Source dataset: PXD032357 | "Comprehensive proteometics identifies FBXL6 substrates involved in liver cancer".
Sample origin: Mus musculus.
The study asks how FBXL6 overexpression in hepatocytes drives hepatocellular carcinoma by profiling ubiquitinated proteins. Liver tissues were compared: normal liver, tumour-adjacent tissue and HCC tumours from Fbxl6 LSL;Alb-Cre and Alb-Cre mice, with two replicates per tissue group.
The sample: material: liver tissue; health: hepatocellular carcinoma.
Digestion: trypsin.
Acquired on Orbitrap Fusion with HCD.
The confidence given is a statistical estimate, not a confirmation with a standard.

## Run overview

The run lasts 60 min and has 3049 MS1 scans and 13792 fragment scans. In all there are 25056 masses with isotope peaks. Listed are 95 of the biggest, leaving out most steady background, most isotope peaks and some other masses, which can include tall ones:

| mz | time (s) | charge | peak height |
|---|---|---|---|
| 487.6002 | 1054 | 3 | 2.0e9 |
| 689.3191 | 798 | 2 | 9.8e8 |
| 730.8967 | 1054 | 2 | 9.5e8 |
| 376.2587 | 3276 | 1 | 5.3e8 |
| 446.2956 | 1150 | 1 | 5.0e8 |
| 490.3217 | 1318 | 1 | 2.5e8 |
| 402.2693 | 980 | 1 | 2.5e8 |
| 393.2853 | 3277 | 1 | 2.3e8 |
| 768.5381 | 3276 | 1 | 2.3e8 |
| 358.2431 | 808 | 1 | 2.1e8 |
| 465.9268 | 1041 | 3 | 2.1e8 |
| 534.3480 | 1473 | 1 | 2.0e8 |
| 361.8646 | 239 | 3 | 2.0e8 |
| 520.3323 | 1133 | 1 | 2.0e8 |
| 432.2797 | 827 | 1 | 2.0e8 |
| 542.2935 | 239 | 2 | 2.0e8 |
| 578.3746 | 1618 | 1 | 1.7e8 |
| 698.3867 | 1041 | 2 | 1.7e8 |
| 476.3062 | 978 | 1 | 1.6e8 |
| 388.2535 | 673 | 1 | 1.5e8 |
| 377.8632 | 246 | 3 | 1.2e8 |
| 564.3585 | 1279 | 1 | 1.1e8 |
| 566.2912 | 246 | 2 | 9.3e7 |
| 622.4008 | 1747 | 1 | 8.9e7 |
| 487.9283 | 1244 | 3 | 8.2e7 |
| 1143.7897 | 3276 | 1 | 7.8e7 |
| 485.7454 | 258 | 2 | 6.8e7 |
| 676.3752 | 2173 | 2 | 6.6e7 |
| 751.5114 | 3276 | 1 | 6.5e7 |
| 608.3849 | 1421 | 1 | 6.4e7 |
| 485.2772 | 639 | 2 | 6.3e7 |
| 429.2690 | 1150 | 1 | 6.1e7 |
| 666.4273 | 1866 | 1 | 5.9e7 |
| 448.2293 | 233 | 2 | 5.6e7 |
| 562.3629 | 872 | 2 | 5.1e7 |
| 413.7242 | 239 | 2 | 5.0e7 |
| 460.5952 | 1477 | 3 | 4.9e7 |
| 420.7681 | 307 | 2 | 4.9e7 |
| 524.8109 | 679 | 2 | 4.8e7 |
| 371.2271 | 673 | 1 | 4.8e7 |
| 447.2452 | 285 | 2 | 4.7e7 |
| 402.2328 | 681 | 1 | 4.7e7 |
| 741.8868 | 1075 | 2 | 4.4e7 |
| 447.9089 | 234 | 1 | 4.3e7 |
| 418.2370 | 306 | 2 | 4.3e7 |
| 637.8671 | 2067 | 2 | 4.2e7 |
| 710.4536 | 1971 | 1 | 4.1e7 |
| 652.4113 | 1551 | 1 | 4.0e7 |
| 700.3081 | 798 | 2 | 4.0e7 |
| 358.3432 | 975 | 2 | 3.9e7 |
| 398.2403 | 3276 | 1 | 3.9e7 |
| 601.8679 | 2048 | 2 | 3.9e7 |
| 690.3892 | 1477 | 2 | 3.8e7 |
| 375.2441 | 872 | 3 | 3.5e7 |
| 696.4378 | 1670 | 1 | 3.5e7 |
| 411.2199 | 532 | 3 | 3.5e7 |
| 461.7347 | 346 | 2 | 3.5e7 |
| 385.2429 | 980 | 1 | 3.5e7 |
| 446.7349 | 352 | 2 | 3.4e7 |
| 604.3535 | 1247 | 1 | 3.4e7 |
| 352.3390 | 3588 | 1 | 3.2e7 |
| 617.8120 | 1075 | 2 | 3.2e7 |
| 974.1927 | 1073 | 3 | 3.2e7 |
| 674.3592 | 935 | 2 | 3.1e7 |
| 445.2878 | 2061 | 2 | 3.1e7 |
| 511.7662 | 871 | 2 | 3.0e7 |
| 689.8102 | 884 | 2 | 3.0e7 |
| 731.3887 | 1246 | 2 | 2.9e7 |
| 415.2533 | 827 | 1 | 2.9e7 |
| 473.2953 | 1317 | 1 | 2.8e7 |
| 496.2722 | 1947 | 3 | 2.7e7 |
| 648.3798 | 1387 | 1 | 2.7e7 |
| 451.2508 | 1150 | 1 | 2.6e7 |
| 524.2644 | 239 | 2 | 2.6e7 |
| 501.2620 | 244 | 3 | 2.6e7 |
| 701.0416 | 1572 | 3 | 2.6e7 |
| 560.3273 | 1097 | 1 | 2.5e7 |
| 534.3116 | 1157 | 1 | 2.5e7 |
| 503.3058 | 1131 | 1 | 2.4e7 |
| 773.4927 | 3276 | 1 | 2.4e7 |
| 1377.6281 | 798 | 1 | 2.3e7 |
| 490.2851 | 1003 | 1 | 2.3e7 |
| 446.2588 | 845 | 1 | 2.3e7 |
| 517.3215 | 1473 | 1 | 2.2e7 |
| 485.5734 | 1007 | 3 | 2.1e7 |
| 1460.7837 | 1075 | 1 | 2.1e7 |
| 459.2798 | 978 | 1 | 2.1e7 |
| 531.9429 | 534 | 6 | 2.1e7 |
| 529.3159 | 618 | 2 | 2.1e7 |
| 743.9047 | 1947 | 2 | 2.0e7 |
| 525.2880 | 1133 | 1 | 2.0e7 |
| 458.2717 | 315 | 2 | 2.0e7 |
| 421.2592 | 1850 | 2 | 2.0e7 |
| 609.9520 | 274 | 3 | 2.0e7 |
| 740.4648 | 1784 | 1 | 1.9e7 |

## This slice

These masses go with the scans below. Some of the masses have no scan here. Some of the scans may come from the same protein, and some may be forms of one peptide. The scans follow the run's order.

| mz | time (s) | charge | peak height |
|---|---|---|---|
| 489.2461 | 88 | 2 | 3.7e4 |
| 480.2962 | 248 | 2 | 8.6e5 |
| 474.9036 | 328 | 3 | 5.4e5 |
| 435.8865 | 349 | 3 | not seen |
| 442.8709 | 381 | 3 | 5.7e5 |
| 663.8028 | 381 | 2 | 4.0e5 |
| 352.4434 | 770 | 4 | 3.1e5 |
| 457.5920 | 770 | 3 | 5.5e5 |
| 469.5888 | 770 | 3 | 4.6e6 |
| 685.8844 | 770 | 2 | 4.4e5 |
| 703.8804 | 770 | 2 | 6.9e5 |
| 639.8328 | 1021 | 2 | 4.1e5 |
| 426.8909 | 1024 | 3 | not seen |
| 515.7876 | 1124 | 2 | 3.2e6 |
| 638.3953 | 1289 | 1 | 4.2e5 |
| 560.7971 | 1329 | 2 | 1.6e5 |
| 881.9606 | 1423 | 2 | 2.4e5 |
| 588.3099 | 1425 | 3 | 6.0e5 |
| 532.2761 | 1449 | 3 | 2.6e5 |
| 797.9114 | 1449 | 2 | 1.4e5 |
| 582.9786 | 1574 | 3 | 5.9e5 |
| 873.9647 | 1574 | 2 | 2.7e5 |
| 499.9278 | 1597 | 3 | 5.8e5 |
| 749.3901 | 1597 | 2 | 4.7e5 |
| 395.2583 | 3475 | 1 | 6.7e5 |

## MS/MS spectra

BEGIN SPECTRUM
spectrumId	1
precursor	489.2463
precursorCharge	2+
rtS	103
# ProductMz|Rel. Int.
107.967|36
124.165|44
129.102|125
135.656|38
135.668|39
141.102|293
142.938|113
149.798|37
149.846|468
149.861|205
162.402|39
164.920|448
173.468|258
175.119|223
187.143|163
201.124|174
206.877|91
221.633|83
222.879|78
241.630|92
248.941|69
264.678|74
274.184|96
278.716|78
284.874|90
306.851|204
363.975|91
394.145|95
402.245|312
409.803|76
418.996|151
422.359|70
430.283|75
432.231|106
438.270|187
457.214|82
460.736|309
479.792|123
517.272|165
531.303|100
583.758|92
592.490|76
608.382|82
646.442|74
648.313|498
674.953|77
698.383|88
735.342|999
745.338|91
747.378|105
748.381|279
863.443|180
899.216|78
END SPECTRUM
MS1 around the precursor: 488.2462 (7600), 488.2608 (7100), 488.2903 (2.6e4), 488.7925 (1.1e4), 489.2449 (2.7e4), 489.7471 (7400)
Assignment: K[+114.0429]SMDQVR
Conf.: 0.99
Next best: none close
Identified fragments:
y1 175.119
y2 274.184
y3 402.245
y4 517.272
y5 648.313
y6 735.342

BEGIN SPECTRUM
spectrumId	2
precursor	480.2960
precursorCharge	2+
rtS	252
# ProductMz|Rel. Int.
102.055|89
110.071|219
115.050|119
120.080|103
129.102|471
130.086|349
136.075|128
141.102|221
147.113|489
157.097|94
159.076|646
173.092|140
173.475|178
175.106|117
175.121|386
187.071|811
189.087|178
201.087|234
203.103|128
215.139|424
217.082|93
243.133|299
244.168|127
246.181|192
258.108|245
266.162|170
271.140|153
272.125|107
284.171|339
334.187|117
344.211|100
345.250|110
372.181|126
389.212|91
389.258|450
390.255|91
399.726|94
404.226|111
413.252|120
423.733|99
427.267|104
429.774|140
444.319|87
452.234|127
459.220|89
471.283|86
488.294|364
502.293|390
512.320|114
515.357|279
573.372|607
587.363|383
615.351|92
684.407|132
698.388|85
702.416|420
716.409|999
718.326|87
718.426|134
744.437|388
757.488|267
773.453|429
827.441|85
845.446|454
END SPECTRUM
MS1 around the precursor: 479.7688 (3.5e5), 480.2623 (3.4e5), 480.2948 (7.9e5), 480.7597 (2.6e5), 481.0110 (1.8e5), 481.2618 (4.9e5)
Assignment: TTK[+114.0429]AVVVK
Conf.: 0.90
Next best: none close
Identified fragments:
y1-H2O 129.102
y1-NH3 130.086
y1 147.113
a2 175.106
b2 203.103
y2 246.181
y3 345.250
y7++ 429.774
y4 444.319
y5 515.357
b5 615.351
y6 757.488

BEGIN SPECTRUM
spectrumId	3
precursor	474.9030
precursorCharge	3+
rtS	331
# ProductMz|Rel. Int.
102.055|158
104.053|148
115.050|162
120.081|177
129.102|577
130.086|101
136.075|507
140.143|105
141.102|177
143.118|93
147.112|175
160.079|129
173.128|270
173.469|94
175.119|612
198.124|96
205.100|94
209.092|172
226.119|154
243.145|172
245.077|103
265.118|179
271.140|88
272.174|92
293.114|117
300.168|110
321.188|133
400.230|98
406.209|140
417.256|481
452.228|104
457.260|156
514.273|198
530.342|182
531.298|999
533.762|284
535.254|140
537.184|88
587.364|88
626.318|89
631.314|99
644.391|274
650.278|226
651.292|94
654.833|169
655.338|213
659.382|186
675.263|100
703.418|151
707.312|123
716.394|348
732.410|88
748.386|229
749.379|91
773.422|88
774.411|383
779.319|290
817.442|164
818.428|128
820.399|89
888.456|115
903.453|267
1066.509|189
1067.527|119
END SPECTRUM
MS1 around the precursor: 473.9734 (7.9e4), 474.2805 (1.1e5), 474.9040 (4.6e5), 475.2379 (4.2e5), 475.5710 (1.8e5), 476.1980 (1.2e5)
Assignment: NKYEDEINK[+114.0429]R
Conf.: 0.99
Next best: none close
Identified fragments:
imm E 102.055
imm Y 136.075
y1 175.119
b2-NH3 226.119
b2 243.145
y2-NH3 400.230
b3 406.209
y2 417.256
y3-NH3 514.273
y3 531.298
b4 535.254
int YEDE 537.184
y4 644.391
b5 650.278
y9++ 654.833
y9++ 13C 655.338
y5 773.422
b6 779.319
y6 888.456

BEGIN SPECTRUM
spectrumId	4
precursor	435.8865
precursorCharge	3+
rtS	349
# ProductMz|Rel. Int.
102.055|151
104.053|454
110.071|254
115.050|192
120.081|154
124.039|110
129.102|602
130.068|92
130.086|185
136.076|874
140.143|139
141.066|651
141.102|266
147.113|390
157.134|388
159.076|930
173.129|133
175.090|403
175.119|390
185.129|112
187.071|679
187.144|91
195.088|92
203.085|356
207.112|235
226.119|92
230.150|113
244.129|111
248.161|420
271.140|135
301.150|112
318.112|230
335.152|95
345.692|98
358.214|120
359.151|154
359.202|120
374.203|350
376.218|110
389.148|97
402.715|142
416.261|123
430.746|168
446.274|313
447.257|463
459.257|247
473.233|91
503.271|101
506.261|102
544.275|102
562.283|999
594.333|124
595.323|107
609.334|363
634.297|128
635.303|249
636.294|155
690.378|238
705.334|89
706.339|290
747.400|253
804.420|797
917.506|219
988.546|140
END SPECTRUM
Assignment: GEMAIK[+114.0429]DAQTK
Conf.: 0.99
Next best: none close
Identified fragments:
imm E 102.055
imm M 104.053
y1-H2O 129.102
y1-NH3 130.086
y1 147.113
int AI-CO 157.134
a2 159.076
int MA-CO 175.090
int AI 185.129
b2 187.071
int MA 203.085
y2-H2O 230.150
y2 248.161
int AQT 301.150
b3 318.112
y3 376.218
b4 389.148
y6++ 402.715
y4 447.257
y7++ 459.257
y5-H2O 544.275
y5 562.283
y6 804.420
y7 917.506
y8 988.546

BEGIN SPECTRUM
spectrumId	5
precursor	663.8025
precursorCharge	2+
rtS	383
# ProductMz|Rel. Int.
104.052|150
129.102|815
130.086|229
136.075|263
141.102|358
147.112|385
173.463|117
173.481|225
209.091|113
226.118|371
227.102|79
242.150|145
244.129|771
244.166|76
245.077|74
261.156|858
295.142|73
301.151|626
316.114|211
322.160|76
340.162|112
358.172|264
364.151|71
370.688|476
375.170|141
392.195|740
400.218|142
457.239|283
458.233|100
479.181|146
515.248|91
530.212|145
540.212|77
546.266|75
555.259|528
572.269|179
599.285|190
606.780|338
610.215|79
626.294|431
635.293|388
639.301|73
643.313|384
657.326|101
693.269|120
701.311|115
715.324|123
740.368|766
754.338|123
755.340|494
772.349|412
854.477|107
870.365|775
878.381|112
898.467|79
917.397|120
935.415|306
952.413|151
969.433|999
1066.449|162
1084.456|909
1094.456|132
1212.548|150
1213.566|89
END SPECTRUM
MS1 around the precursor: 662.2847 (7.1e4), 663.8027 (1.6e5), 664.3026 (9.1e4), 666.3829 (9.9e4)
Assignment: K[+114.0429]DVDEAYMNK
Conf.: 0.99
Next best: none close
Identified fragments:
imm M 104.052
y1-H2O 129.102
y1-NH3 130.086
imm Y 136.075
y1 147.112
y2-NH3 244.129
int DE 245.077
y2 261.156
int DEA 316.114
b2-H2O 340.162
b2 358.172
int EAY 364.151
y3-NH3 375.170
y3 392.195
b3 457.239
y4 555.259
b4 572.269
y5 626.294
b5 701.311
b6-H2O 754.338
y6 755.340
b6 772.349
y7 870.365
b7-H2O 917.397
b7 935.415
y8-NH3 952.413
y8 969.433
b8 1066.449
y9 1084.456

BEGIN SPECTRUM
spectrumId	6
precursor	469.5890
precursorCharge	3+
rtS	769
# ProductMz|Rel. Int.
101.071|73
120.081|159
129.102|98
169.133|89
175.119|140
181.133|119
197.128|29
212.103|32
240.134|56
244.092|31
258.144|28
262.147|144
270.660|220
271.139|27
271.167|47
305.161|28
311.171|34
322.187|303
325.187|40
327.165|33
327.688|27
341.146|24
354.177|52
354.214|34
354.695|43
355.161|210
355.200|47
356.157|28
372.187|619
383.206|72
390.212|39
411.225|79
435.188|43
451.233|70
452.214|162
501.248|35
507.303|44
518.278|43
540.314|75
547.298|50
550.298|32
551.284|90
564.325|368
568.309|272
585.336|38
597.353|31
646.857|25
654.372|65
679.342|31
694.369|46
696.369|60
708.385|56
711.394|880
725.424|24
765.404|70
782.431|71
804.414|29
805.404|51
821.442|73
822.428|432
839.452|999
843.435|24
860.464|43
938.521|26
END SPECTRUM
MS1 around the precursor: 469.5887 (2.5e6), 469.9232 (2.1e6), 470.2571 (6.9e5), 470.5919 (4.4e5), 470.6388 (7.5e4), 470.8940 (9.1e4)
Assignment: KENPVQFK[+114.0429]FR
Conf.: 0.99
Next best: none close
Identified fragments:
imm Q 101.071
imm F 120.081
int PV-CO 169.133
y1 175.119
int PV 197.128
int NP 212.103
b2-H2O 240.134
int EN 244.092
b2 258.144
y2-NH3 305.161
int NPV 311.171
y2 322.187
int PVQ 325.187
int ENP 341.146
b3-H2O 354.177
b3-NH3 355.161
b3 372.187
int FK[+114.0429] 390.212
b4-H2O 451.233
b4-NH3 452.214
a5 540.314
y3-NH3 547.298
b5-H2O 550.298
b5-NH3 551.284
y3 564.325
b5 568.309
b6-NH3 679.342
y4-NH3 694.369
b6 696.369
y4 711.394
y5-NH3 822.428
y5 839.452
b7 843.435
y6 938.521

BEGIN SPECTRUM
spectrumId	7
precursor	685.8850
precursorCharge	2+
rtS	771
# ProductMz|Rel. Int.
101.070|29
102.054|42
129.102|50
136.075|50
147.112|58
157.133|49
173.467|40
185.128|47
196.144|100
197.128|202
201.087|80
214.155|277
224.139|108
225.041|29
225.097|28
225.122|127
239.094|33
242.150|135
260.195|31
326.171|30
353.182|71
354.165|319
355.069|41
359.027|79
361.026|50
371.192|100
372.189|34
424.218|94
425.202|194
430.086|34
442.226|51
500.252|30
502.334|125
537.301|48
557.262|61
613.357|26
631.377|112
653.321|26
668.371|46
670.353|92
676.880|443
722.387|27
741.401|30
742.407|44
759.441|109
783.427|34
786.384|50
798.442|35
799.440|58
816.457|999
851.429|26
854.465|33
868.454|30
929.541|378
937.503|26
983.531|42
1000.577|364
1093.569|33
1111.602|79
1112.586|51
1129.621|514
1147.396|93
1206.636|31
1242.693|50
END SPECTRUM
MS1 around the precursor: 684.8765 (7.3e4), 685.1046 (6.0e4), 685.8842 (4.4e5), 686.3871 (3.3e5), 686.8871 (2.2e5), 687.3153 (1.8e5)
Assignment: QLEALGQEK[+114.0429]LK
Conf.: 0.99
Next best: none close
Identified fragments:
a1 101.070
imm E 102.054
y1-H2O 129.102
y1 147.112
int AL-CO 157.133
int AL 185.128
int EA 201.087
a2 214.155
b2-H2O 224.139
b2-NH3 225.122
b2 242.150
y2 260.195
b3-H2O 353.182
b3-NH3 354.165
b3 371.192
int EK[+114.0429] 372.189
b4-H2O 424.218
b4-NH3 425.202
b4 442.226
y3 502.334
b5-H2O 537.301
y4 631.377
prec-H2O++ 676.880
b7-H2O 722.387
y5-NH3 742.407
y5 759.441
y6-H2O 798.442
y6 816.457
b8-H2O 851.429
y7 929.541
y8 1000.577
b9-H2O 1093.569
y9-H2O 1111.602
y9-NH3 1112.586
y9 1129.621
b10-H2O 1206.636
y10 1242.693

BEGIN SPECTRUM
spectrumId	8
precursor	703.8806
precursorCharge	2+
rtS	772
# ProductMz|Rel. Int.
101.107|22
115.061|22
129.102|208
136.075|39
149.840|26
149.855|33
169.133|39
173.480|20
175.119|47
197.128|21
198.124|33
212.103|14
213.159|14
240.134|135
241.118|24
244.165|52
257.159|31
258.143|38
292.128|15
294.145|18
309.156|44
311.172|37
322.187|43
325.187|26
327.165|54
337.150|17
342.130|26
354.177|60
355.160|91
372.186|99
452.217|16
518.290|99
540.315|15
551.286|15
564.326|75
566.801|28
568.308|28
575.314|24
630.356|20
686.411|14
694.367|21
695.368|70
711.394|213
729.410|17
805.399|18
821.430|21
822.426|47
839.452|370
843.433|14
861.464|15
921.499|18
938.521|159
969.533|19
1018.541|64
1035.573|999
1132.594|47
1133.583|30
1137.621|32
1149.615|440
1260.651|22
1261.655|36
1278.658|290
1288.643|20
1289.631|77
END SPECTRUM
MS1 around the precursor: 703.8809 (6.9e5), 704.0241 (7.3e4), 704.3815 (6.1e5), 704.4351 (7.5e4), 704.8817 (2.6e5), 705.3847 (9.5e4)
Same neutral mass as scan 6, at another charge and at about the same time. Recurring here: that scan's b5, b7, y1, y2, y3, y4, y5 and y6.
Assignment: KENPVQFK[+114.0429]FR
Conf.: 0.99
Next best: none close
Identified fragments:
a1 101.107
int PV-CO 169.133
y1 175.119
int PV 197.128
int NP 212.103
b2-H2O 240.134
b2-NH3 241.118
b2 258.143
int NPV 311.172
y2 322.187
int PVQ 325.187
b3-H2O 354.177
b3-NH3 355.160
b3 372.186
b4-NH3 452.217
y7++ 518.290
a5 540.315
b5-NH3 551.286
y3 564.326
y8-NH3++ 566.801
b5 568.308
y8++ 575.314
y4-NH3 694.367
prec-NH3++ 695.368
y4 711.394
y5-NH3 822.426
y5 839.452
b7 843.433
int PVQFK[+114.0429]F 861.464
y6-NH3 921.499
y6 938.521
y7-NH3 1018.541
y7 1035.573
y8-NH3 1132.594
y8 1149.615
y9-H2O 1260.651
y9 1278.658

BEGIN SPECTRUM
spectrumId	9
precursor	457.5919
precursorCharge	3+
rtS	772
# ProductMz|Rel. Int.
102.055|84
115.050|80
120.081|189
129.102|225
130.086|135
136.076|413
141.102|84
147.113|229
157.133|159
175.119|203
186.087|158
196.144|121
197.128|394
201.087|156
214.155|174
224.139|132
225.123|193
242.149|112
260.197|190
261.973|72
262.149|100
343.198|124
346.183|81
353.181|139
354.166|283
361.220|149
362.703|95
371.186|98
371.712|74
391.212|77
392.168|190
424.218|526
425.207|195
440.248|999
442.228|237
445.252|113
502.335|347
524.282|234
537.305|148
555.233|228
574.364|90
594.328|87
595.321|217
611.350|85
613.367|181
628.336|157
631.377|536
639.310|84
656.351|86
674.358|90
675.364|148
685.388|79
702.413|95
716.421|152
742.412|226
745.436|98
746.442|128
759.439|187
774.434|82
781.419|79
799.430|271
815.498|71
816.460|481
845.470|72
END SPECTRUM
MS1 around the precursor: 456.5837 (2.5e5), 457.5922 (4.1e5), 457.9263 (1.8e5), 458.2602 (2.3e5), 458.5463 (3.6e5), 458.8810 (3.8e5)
Same neutral mass as scan 7, at another charge and at about the same time. Shared peaks include scan 7's b3, b4, y1, y2, y3, y4, y5 and y6.
Assignment: QLEALGQEK[+114.0429]LK
Conf.: 0.99
Next best: none close
Identified fragments:
imm E 102.055
y1-H2O 129.102
y1-NH3 130.086
y1 147.113
int GQ 186.087
int EA 201.087
a2 214.155
b2-H2O 224.139
b2-NH3 225.123
b2 242.149
y2 260.197
a3 343.198
b3-H2O 353.181
b3-NH3 354.166
b3 371.186
y5-NH3++ 371.712
b4-H2O 424.218
b4-NH3 425.207
b4 442.228
y3 502.335
b5-H2O 537.305
b6-H2O 594.328
y4-H2O 613.367
y4 631.377
y5-NH3 742.412
y5 759.439
y6-NH3 799.430
y6 816.460

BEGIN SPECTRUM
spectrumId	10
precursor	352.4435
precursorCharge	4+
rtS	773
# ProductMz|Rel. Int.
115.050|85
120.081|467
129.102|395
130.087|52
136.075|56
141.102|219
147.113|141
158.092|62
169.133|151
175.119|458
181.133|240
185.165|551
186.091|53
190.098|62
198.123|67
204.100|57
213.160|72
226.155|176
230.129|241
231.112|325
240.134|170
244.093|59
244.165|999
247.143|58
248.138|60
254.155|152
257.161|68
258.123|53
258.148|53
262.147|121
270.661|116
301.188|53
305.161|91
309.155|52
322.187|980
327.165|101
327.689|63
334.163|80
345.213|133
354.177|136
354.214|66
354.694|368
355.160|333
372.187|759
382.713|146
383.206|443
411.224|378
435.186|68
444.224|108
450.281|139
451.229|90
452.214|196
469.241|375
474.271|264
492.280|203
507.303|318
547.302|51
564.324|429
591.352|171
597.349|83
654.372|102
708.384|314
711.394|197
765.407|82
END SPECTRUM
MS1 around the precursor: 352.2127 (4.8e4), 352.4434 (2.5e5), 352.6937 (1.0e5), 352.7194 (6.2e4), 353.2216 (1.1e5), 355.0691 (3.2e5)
The same neutral mass as scan 6, at another charge and at about the same time. Recurring here: scan 6's b3, y1, y2, y3 and y4.
Assignment: KENPVQFK[+114.0429]FR
Conf.: 0.99
Next best: none close
Identified fragments:
imm F 120.081
y1-NH3 158.092
y1 175.119
b2-H2O 240.134
y2-NH3 305.161
y2 322.187
b3-H2O 354.177
b3-NH3 355.160
b3 372.187
b4-H2O 451.229
b4-NH3 452.214
b4 469.241
y3-NH3 547.302
y3 564.324
y4 711.394

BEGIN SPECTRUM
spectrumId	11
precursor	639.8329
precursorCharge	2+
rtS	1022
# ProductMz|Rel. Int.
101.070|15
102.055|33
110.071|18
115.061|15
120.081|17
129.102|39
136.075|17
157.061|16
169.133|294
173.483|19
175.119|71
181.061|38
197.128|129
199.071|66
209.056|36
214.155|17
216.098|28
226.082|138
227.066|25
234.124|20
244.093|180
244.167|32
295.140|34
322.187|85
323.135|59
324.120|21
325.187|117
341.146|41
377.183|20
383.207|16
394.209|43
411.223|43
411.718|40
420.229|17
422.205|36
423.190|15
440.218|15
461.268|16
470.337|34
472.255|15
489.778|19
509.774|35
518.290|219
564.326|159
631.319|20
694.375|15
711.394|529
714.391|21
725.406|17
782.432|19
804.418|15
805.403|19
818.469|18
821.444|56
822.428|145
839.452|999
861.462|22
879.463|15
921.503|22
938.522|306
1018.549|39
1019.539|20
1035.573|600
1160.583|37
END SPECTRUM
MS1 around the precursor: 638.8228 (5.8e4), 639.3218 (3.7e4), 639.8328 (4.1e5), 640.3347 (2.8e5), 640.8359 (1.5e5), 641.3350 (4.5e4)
Relative to scan 10, the neutral mass is about 128.09 Da lighter. Shared peaks include scan 10's y1, y2, y3 and y4. Moved by the same mass: scan 10's b3 to 244.093 (b2 here), b4 to 341.146 (b3 here).
Assignment: ENPVQFK[+114.0429]FR
Conf.: 0.99
Next best: none close
Identified fragments:
imm Q 101.070
a1 102.055
imm F 120.081
int PV-CO 169.133
y1 175.119
int PV 197.128
a2 216.098
b2-H2O 226.082
b2-NH3 227.066
b2 244.093
y2 322.187
b3-H2O 323.135
b3-NH3 324.120
int PVQ 325.187
b3 341.146
y5-NH3++ 411.718
y5++ 420.229
b4-H2O 422.205
b4-NH3 423.190
b4 440.218
int PVQF 472.255
y7-NH3++ 509.774
y7++ 518.290
y3 564.326
prec-NH3++ 631.319
y4 711.394
int PVQFK[+114.0429] 714.391
y5-NH3 822.428
y5 839.452
int PVQFK[+114.0429]F 861.462
y6-NH3 921.503
y6 938.522
y7-NH3 1018.549
y7 1035.573

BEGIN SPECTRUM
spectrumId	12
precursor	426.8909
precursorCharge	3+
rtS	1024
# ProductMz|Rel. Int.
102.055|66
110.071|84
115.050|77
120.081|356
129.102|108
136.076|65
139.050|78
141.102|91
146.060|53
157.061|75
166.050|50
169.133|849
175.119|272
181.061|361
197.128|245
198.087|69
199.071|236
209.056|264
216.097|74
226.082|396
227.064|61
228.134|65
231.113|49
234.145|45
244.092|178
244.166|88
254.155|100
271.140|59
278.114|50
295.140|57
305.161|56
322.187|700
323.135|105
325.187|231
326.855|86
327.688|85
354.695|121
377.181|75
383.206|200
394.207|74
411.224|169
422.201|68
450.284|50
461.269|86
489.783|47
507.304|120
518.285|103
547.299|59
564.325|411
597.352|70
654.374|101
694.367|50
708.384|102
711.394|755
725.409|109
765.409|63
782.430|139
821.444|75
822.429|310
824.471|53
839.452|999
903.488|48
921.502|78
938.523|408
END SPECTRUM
Same neutral mass as scan 11, in a different charge state and at about the same time. Recurring here: that scan's b2, y1, y2, y3, y4, y5, y6 and y7++.
Assignment: ENPVQFK[+114.0429]FR
Conf.: 0.99
Next best: none close
Identified fragments:
a1 102.055
imm F 120.081
int PV-CO 169.133
y1 175.119
int PV 197.128
a2 216.097
b2-H2O 226.082
b2-NH3 227.064
int VQ 228.134
b2 244.092
y2-NH3 305.161
y2 322.187
b3-H2O 323.135
int PVQ 325.187
b4-H2O 422.201
y7++ 518.285
y3-NH3 547.299
y3 564.325
y4-NH3 694.367
y4 711.394
y5-NH3 822.429
y5 839.452
y6-NH3 921.502
y6 938.523

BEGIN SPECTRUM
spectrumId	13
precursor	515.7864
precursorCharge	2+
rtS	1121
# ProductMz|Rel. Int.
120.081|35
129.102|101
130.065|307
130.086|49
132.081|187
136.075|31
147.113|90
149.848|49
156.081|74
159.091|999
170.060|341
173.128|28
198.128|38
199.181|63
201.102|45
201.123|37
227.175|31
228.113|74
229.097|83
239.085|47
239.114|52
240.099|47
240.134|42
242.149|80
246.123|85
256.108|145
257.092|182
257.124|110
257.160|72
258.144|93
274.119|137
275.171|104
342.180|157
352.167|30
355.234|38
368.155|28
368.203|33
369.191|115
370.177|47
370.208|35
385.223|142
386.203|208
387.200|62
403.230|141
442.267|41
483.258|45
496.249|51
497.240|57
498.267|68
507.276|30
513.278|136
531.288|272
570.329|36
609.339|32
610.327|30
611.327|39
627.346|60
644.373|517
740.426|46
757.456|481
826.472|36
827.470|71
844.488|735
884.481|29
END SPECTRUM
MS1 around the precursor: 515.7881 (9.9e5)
Assignment: WSLLQQQK
Conf.: 0.99
Next best: none close
Identified fragments:
y1-H2O 129.102
y1-NH3 130.086
y1 147.113
imm W 159.091
int SL-CO 173.128
int LL-CO 199.181
int SL 201.123
int LL 227.175
int LQ 242.149
a2 246.123
b2-H2O 256.108
int QQ 257.124
y2-H2O 257.160
y2-NH3 258.144
b2 274.119
y2 275.171
int LLQ 355.234
b3-H2O 369.191
int LQQ 370.208
y3-NH3 386.203
b3 387.200
y3 403.230
int SLLQ 442.267
int LQQQ 498.267
prec-NH3++ 507.276
y4-H2O 513.278
y4 531.288
y5-NH3 627.346
y5 644.373
y6-NH3 740.426
y6 757.456
y7-H2O 826.472
y7 844.488

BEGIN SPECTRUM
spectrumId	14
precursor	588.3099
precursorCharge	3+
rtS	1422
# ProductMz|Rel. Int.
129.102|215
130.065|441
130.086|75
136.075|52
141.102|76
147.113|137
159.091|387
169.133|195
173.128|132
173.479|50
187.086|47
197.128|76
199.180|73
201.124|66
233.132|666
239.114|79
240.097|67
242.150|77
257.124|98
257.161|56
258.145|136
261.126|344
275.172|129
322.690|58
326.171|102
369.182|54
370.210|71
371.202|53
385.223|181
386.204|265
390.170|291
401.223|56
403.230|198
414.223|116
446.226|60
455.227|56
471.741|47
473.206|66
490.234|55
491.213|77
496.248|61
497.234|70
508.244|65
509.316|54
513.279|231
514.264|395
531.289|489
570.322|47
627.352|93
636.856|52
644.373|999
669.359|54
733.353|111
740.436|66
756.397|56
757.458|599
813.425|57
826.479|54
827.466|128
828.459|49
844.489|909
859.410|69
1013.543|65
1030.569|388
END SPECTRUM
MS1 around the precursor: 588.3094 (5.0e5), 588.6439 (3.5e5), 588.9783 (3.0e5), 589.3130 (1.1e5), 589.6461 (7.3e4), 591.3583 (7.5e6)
Against scan 13, the neutral mass is about 732.35 Da heavier. Recurring here: that scan's y1, y2, y3, y4, y5, y6 and y7.
Assignment: M[+15.9949]LETK[+114.0429]WSLLQQQK
Conf.: 0.99
Next best: none close
Identified fragments:
y1-H2O 129.102
y1-NH3 130.086
y1 147.113
imm W 159.091
int SL-CO 173.128
b2-CH4SO 197.128
int SL 201.124
a2 233.132
int LQ 242.150
int QQ 257.124
y2-H2O 257.161
y2-NH3 258.145
b2 261.126
y2 275.172
y5++ 322.690
b3-CH4SO 326.171
int LQQ 370.210
y3-NH3 386.204
b3 390.170
y3 403.230
b4-H2O 473.206
b4 491.213
y4-H2O 513.279
y4-NH3 514.264
y4 531.289
y5-NH3 627.352
y9++ 636.856
y5 644.373
b5-CH4SO 669.359
b5 733.353
y6-NH3 740.436
y6 757.458
y7-H2O 826.479
y7-NH3 827.466
y7 844.489
y8-NH3 1013.543
y8 1030.569

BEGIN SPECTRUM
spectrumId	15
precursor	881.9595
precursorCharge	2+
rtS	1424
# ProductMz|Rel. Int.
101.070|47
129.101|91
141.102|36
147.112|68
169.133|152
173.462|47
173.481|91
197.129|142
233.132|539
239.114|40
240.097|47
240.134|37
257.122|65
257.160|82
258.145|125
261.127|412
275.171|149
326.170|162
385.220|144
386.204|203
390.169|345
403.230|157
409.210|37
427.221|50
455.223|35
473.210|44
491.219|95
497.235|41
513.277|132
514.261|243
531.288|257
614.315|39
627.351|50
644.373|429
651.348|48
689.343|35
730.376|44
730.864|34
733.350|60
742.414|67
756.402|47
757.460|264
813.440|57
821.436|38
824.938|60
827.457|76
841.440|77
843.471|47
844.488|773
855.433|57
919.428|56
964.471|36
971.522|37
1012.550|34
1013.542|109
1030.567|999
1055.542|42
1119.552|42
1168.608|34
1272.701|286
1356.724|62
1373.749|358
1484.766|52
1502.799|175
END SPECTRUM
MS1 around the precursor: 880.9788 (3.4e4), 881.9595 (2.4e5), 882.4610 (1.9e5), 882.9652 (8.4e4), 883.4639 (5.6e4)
The same neutral mass as scan 14, in a different charge state and at about the same time. The peaks in common include that scan's y1, y2, y3, y4, y5, y6, y7 and y8.
Assignment: M[+15.9949]LETK[+114.0429]WSLLQQQK
Conf.: 0.99
Next best: none close
Identified fragments:
imm Q 101.070
y1-H2O 129.101
y1 147.112
b2-CH4SO 197.129
a2 233.132
y2-H2O 257.160
y2-NH3 258.145
b2 261.127
y2 275.171
b3-CH4SO 326.170
y3-H2O 385.220
y3-NH3 386.204
b3 390.169
y3 403.230
b4-CH4SO 427.221
b4-H2O 473.210
b4 491.219
y4-H2O 513.277
y4-NH3 514.261
y4 531.288
y5-NH3 627.351
y5 644.373
b5 733.350
y6 757.460
y7-NH3 827.457
y7 844.488
b6-CH4SO 855.433
b6 919.428
y8-H2O 1012.550
y8-NH3 1013.542
y8 1030.567
b8 1119.552
y9 1272.701
y10-NH3 1356.724
y10 1373.749
y11 1502.799

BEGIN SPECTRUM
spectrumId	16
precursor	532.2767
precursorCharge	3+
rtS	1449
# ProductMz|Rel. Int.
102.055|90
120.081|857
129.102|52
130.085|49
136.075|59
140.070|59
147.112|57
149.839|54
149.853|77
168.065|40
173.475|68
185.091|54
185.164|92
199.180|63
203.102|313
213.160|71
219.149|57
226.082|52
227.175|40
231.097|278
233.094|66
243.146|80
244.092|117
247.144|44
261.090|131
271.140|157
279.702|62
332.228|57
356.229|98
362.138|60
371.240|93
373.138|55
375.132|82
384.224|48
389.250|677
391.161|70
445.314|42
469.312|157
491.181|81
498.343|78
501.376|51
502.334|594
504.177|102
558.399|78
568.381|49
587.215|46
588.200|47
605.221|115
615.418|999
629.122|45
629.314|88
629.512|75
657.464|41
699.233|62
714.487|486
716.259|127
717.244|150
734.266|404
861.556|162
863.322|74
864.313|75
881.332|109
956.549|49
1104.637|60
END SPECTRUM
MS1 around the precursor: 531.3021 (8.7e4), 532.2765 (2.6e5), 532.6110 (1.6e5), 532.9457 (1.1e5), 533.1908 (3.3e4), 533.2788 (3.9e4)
Assignment: TEMENEFVLIK[+114.0429]K
Conf.: 0.99
Next best: none close
Identified fragments:
imm E 102.055
imm F 120.081
y1-H2O 129.102
y1-NH3 130.085
y1 147.112
int VL-CO 185.164
int LI-CO 199.180
a2 203.102
int VL 213.160
int FV-CO 219.149
int EN-H2O 226.082
int LI 227.175
b2 231.097
int EM-CO 233.094
int EN 244.092
int FV 247.144
int EM 261.090
int IK[+114.0429] 356.229
b3 362.138
y2-H2O 371.240
int MEN 375.132
y2 389.250
int NEF 391.161
int LIK[+114.0429] 469.312
b4 491.181
y3 502.334
int EMEN 504.177
int VLIK[+114.0429] 568.381
b5-H2O 587.215
b5-NH3 588.200
b5 605.221
y4 615.418
y5 714.487
b6-H2O 716.259
b6-NH3 717.244
b6 734.266
y6 861.556
b7-H2O 863.322
b7-NH3 864.313
b7 881.332
y8 1104.637

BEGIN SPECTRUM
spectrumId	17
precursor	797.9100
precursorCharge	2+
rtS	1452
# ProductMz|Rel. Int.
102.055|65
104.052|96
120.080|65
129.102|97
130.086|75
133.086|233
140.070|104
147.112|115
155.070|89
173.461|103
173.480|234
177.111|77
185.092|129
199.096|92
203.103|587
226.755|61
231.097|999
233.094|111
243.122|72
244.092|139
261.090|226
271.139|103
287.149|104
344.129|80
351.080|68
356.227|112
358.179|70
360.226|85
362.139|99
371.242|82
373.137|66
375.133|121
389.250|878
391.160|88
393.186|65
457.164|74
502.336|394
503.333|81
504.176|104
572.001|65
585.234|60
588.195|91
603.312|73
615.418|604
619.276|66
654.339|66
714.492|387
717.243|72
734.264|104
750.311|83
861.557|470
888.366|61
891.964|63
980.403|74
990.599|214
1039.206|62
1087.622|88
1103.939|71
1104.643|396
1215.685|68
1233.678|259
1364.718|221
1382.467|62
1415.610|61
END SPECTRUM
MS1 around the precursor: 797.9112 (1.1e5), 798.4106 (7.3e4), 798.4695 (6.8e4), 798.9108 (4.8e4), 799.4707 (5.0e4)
Same neutral mass as scan 16, at another charge and at about the same time. Shared peaks include scan 16's b6, y1, y2, y3, y4, y5, y6 and y8.
Assignment: TEMENEFVLIK[+114.0429]K
Conf.: 0.99
Next best: none close
Identified fragments:
imm E 102.055
imm M 104.052
imm F 120.080
y1-H2O 129.102
y1-NH3 130.086
y1 147.112
a2 203.103
b2 231.097
int EM-CO 233.094
int EN 244.092
int EM 261.090
b3-H2O 344.129
int IK[+114.0429] 356.227
int FVL 360.226
b3 362.139
y2-H2O 371.242
int ENE 373.137
int MEN 375.133
y2 389.250
int NEF 391.160
y3 502.336
int EMEN 504.176
b5-NH3 588.195
y4 615.418
y5 714.492
b6-NH3 717.243
b6 734.264
y6 861.557
b8 980.403
y7 990.599
y8-NH3 1087.622
y8 1104.643
y9-H2O 1215.685
y9 1233.678
y10 1364.718

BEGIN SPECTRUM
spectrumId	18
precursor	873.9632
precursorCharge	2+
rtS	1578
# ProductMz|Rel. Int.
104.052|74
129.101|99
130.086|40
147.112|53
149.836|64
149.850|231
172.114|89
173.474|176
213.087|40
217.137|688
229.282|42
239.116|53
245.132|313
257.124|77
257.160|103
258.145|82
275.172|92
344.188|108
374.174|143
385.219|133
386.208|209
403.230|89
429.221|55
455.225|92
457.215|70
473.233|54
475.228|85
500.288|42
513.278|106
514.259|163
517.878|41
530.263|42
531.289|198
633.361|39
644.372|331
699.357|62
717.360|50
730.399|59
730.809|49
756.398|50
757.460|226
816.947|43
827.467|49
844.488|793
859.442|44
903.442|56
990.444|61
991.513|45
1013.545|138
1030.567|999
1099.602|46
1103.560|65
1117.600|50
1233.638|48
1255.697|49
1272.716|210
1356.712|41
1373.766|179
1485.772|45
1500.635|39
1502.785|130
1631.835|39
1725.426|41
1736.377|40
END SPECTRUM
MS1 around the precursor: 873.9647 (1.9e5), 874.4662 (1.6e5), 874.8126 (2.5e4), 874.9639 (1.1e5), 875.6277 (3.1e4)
Against scan 15, this peptide measures about 15.99 Da lighter. The peaks in common include that scan's y4, y5, y6, y7, y8, y9, y10 and y11. Shifted by that mass: scan 15's b2 to 245.132, b3 to 374.174, b4 to 475.228, b5 to 717.360, b6 to 903.442.
Assignment: MLETK[+114.0429]WSLLQQQK
Conf.: 0.99
Next best: none close
Identified fragments:
imm M 104.052
y1-H2O 129.101
y1-NH3 130.086
y1 147.112
a2 217.137
b2 245.132
int QQ 257.124
y2-H2O 257.160
y2-NH3 258.145
y2 275.172
b3 374.174
y3-H2O 385.219
y3-NH3 386.208
y3 403.230
int K[+114.0429]W 429.221
int ETK[+114.0429]-H2O 455.225
b4-H2O 457.215
int ETK[+114.0429] 473.233
b4 475.228
int WSLL 500.288
y4-H2O 513.278
y4-NH3 514.259
y4 531.289
y5 644.372
b5-H2O 699.357
b5 717.360
y6 757.460
y7-NH3 827.467
y7 844.488
b6 903.442
y8-NH3 1013.545
y8 1030.567
b8 1103.560
y9-NH3 1255.697
y9 1272.716
y10-NH3 1356.712
y10 1373.766
y11-NH3 1485.772
y11 1502.785

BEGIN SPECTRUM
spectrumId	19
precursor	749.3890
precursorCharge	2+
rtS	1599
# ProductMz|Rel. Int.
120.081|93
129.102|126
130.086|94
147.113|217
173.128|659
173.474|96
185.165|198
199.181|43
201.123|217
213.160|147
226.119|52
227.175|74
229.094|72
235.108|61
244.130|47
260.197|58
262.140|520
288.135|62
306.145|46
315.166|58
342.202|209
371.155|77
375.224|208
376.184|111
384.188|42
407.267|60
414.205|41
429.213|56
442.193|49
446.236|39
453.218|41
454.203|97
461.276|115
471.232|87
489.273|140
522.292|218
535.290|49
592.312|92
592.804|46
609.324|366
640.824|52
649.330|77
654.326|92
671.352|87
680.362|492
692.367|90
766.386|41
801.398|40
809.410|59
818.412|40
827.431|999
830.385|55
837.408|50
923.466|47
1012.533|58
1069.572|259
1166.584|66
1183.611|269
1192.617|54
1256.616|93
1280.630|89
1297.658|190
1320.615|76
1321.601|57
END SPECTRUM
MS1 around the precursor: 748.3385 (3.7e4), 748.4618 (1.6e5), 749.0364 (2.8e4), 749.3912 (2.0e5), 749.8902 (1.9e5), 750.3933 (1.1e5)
Assignment: SLNNK[+114.0429]FASFIDK
Conf.: 0.99
Next best: none close
Identified fragments:
imm F 120.081
y1-H2O 129.102
y1-NH3 130.086
y1 147.113
a2 173.128
b2 201.123
int NN 229.094
int SF 235.108
y2-H2O 244.130
y2 262.140
int FAS-H2O 288.135
int FAS 306.145
b3 315.166
y3 375.224
int FID 376.184
b4 429.213
int NNK[+114.0429] 471.232
y4 522.292
y8++ 535.290
y9++ 592.312
y5 609.324
y10-NH3++ 640.824
y10++ 649.330
b5-NH3 654.326
b5 671.352
y6 680.362
b6 818.412
y7 827.431
y8 1069.572
y9-NH3 1166.584
y9 1183.611
y10-NH3 1280.630
y10 1297.658

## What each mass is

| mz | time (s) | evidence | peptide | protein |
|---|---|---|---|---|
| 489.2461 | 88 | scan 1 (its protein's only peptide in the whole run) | K[+114.0429]SMDQVR | Oas2 (rests on one peptide) |
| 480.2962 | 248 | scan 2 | TTK[+114.0429]AVVVK | Krt8 (or a close relative) |
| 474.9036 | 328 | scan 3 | NKYEDEINK[+114.0429]R | Krt8 (or a close relative) |
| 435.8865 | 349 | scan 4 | GEMAIK[+114.0429]DAQTK | Krt8 (or a close relative) |
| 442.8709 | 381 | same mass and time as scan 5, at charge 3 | K[+114.0429]DVDEAYMNK | Krt8 (or a close relative) |
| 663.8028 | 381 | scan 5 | K[+114.0429]DVDEAYMNK | Krt8 (or a close relative) |
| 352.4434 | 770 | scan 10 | KENPVQFK[+114.0429]FR | Ezr |
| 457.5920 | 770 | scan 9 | QLEALGQEK[+114.0429]LK | Krt8 (or a close relative) |
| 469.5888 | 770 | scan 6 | KENPVQFK[+114.0429]FR | Ezr |
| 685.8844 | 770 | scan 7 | QLEALGQEK[+114.0429]LK | Krt8 (or a close relative) |
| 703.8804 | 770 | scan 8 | KENPVQFK[+114.0429]FR | Ezr |
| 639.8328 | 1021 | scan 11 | ENPVQFK[+114.0429]FR | Ezr |
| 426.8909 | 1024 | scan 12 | ENPVQFK[+114.0429]FR | Ezr |
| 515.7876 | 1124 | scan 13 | WSLLQQQK | Krt8 (or a close relative) |
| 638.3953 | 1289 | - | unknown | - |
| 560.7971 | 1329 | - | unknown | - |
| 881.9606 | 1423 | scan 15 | M[+15.9949]LETK[+114.0429]WSLLQQQK | Krt8 (or a close relative) |
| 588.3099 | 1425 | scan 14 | M[+15.9949]LETK[+114.0429]WSLLQQQK | Krt8 (or a close relative) |
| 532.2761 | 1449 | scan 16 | TEMENEFVLIK[+114.0429]K | Krt8 (or a close relative) |
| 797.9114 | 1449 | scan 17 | TEMENEFVLIK[+114.0429]K | Krt8 (or a close relative) |
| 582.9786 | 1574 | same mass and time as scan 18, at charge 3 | MLETK[+114.0429]WSLLQQQK | Krt8 (or a close relative) |
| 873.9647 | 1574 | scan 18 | MLETK[+114.0429]WSLLQQQK | Krt8 (or a close relative) |
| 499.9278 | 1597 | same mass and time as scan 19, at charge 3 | SLNNK[+114.0429]FASFIDK | Krt8 (or a close relative) |
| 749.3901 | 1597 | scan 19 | SLNNK[+114.0429]FASFIDK | Krt8 (or a close relative) |
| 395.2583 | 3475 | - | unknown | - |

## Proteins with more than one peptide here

- Scans 2, 3, 4, 5, 7, 9, 13, 14, 15, 16, 17, 18 and 19: 9 peptides of Keratin, type II cytoskeletal 8 (Krt8, P11679). These scans cover residues 103-114, 124-136, 156-166, 183-213, 348-358 and 464-471 of its 490 residues. 1 of the peptides could also come from a close relative.
- Scans 6, 8, 10, 11 and 12: 2 peptides of Ezrin (Ezr, P26040). These scans cover residues 72-81 of its 586 residues.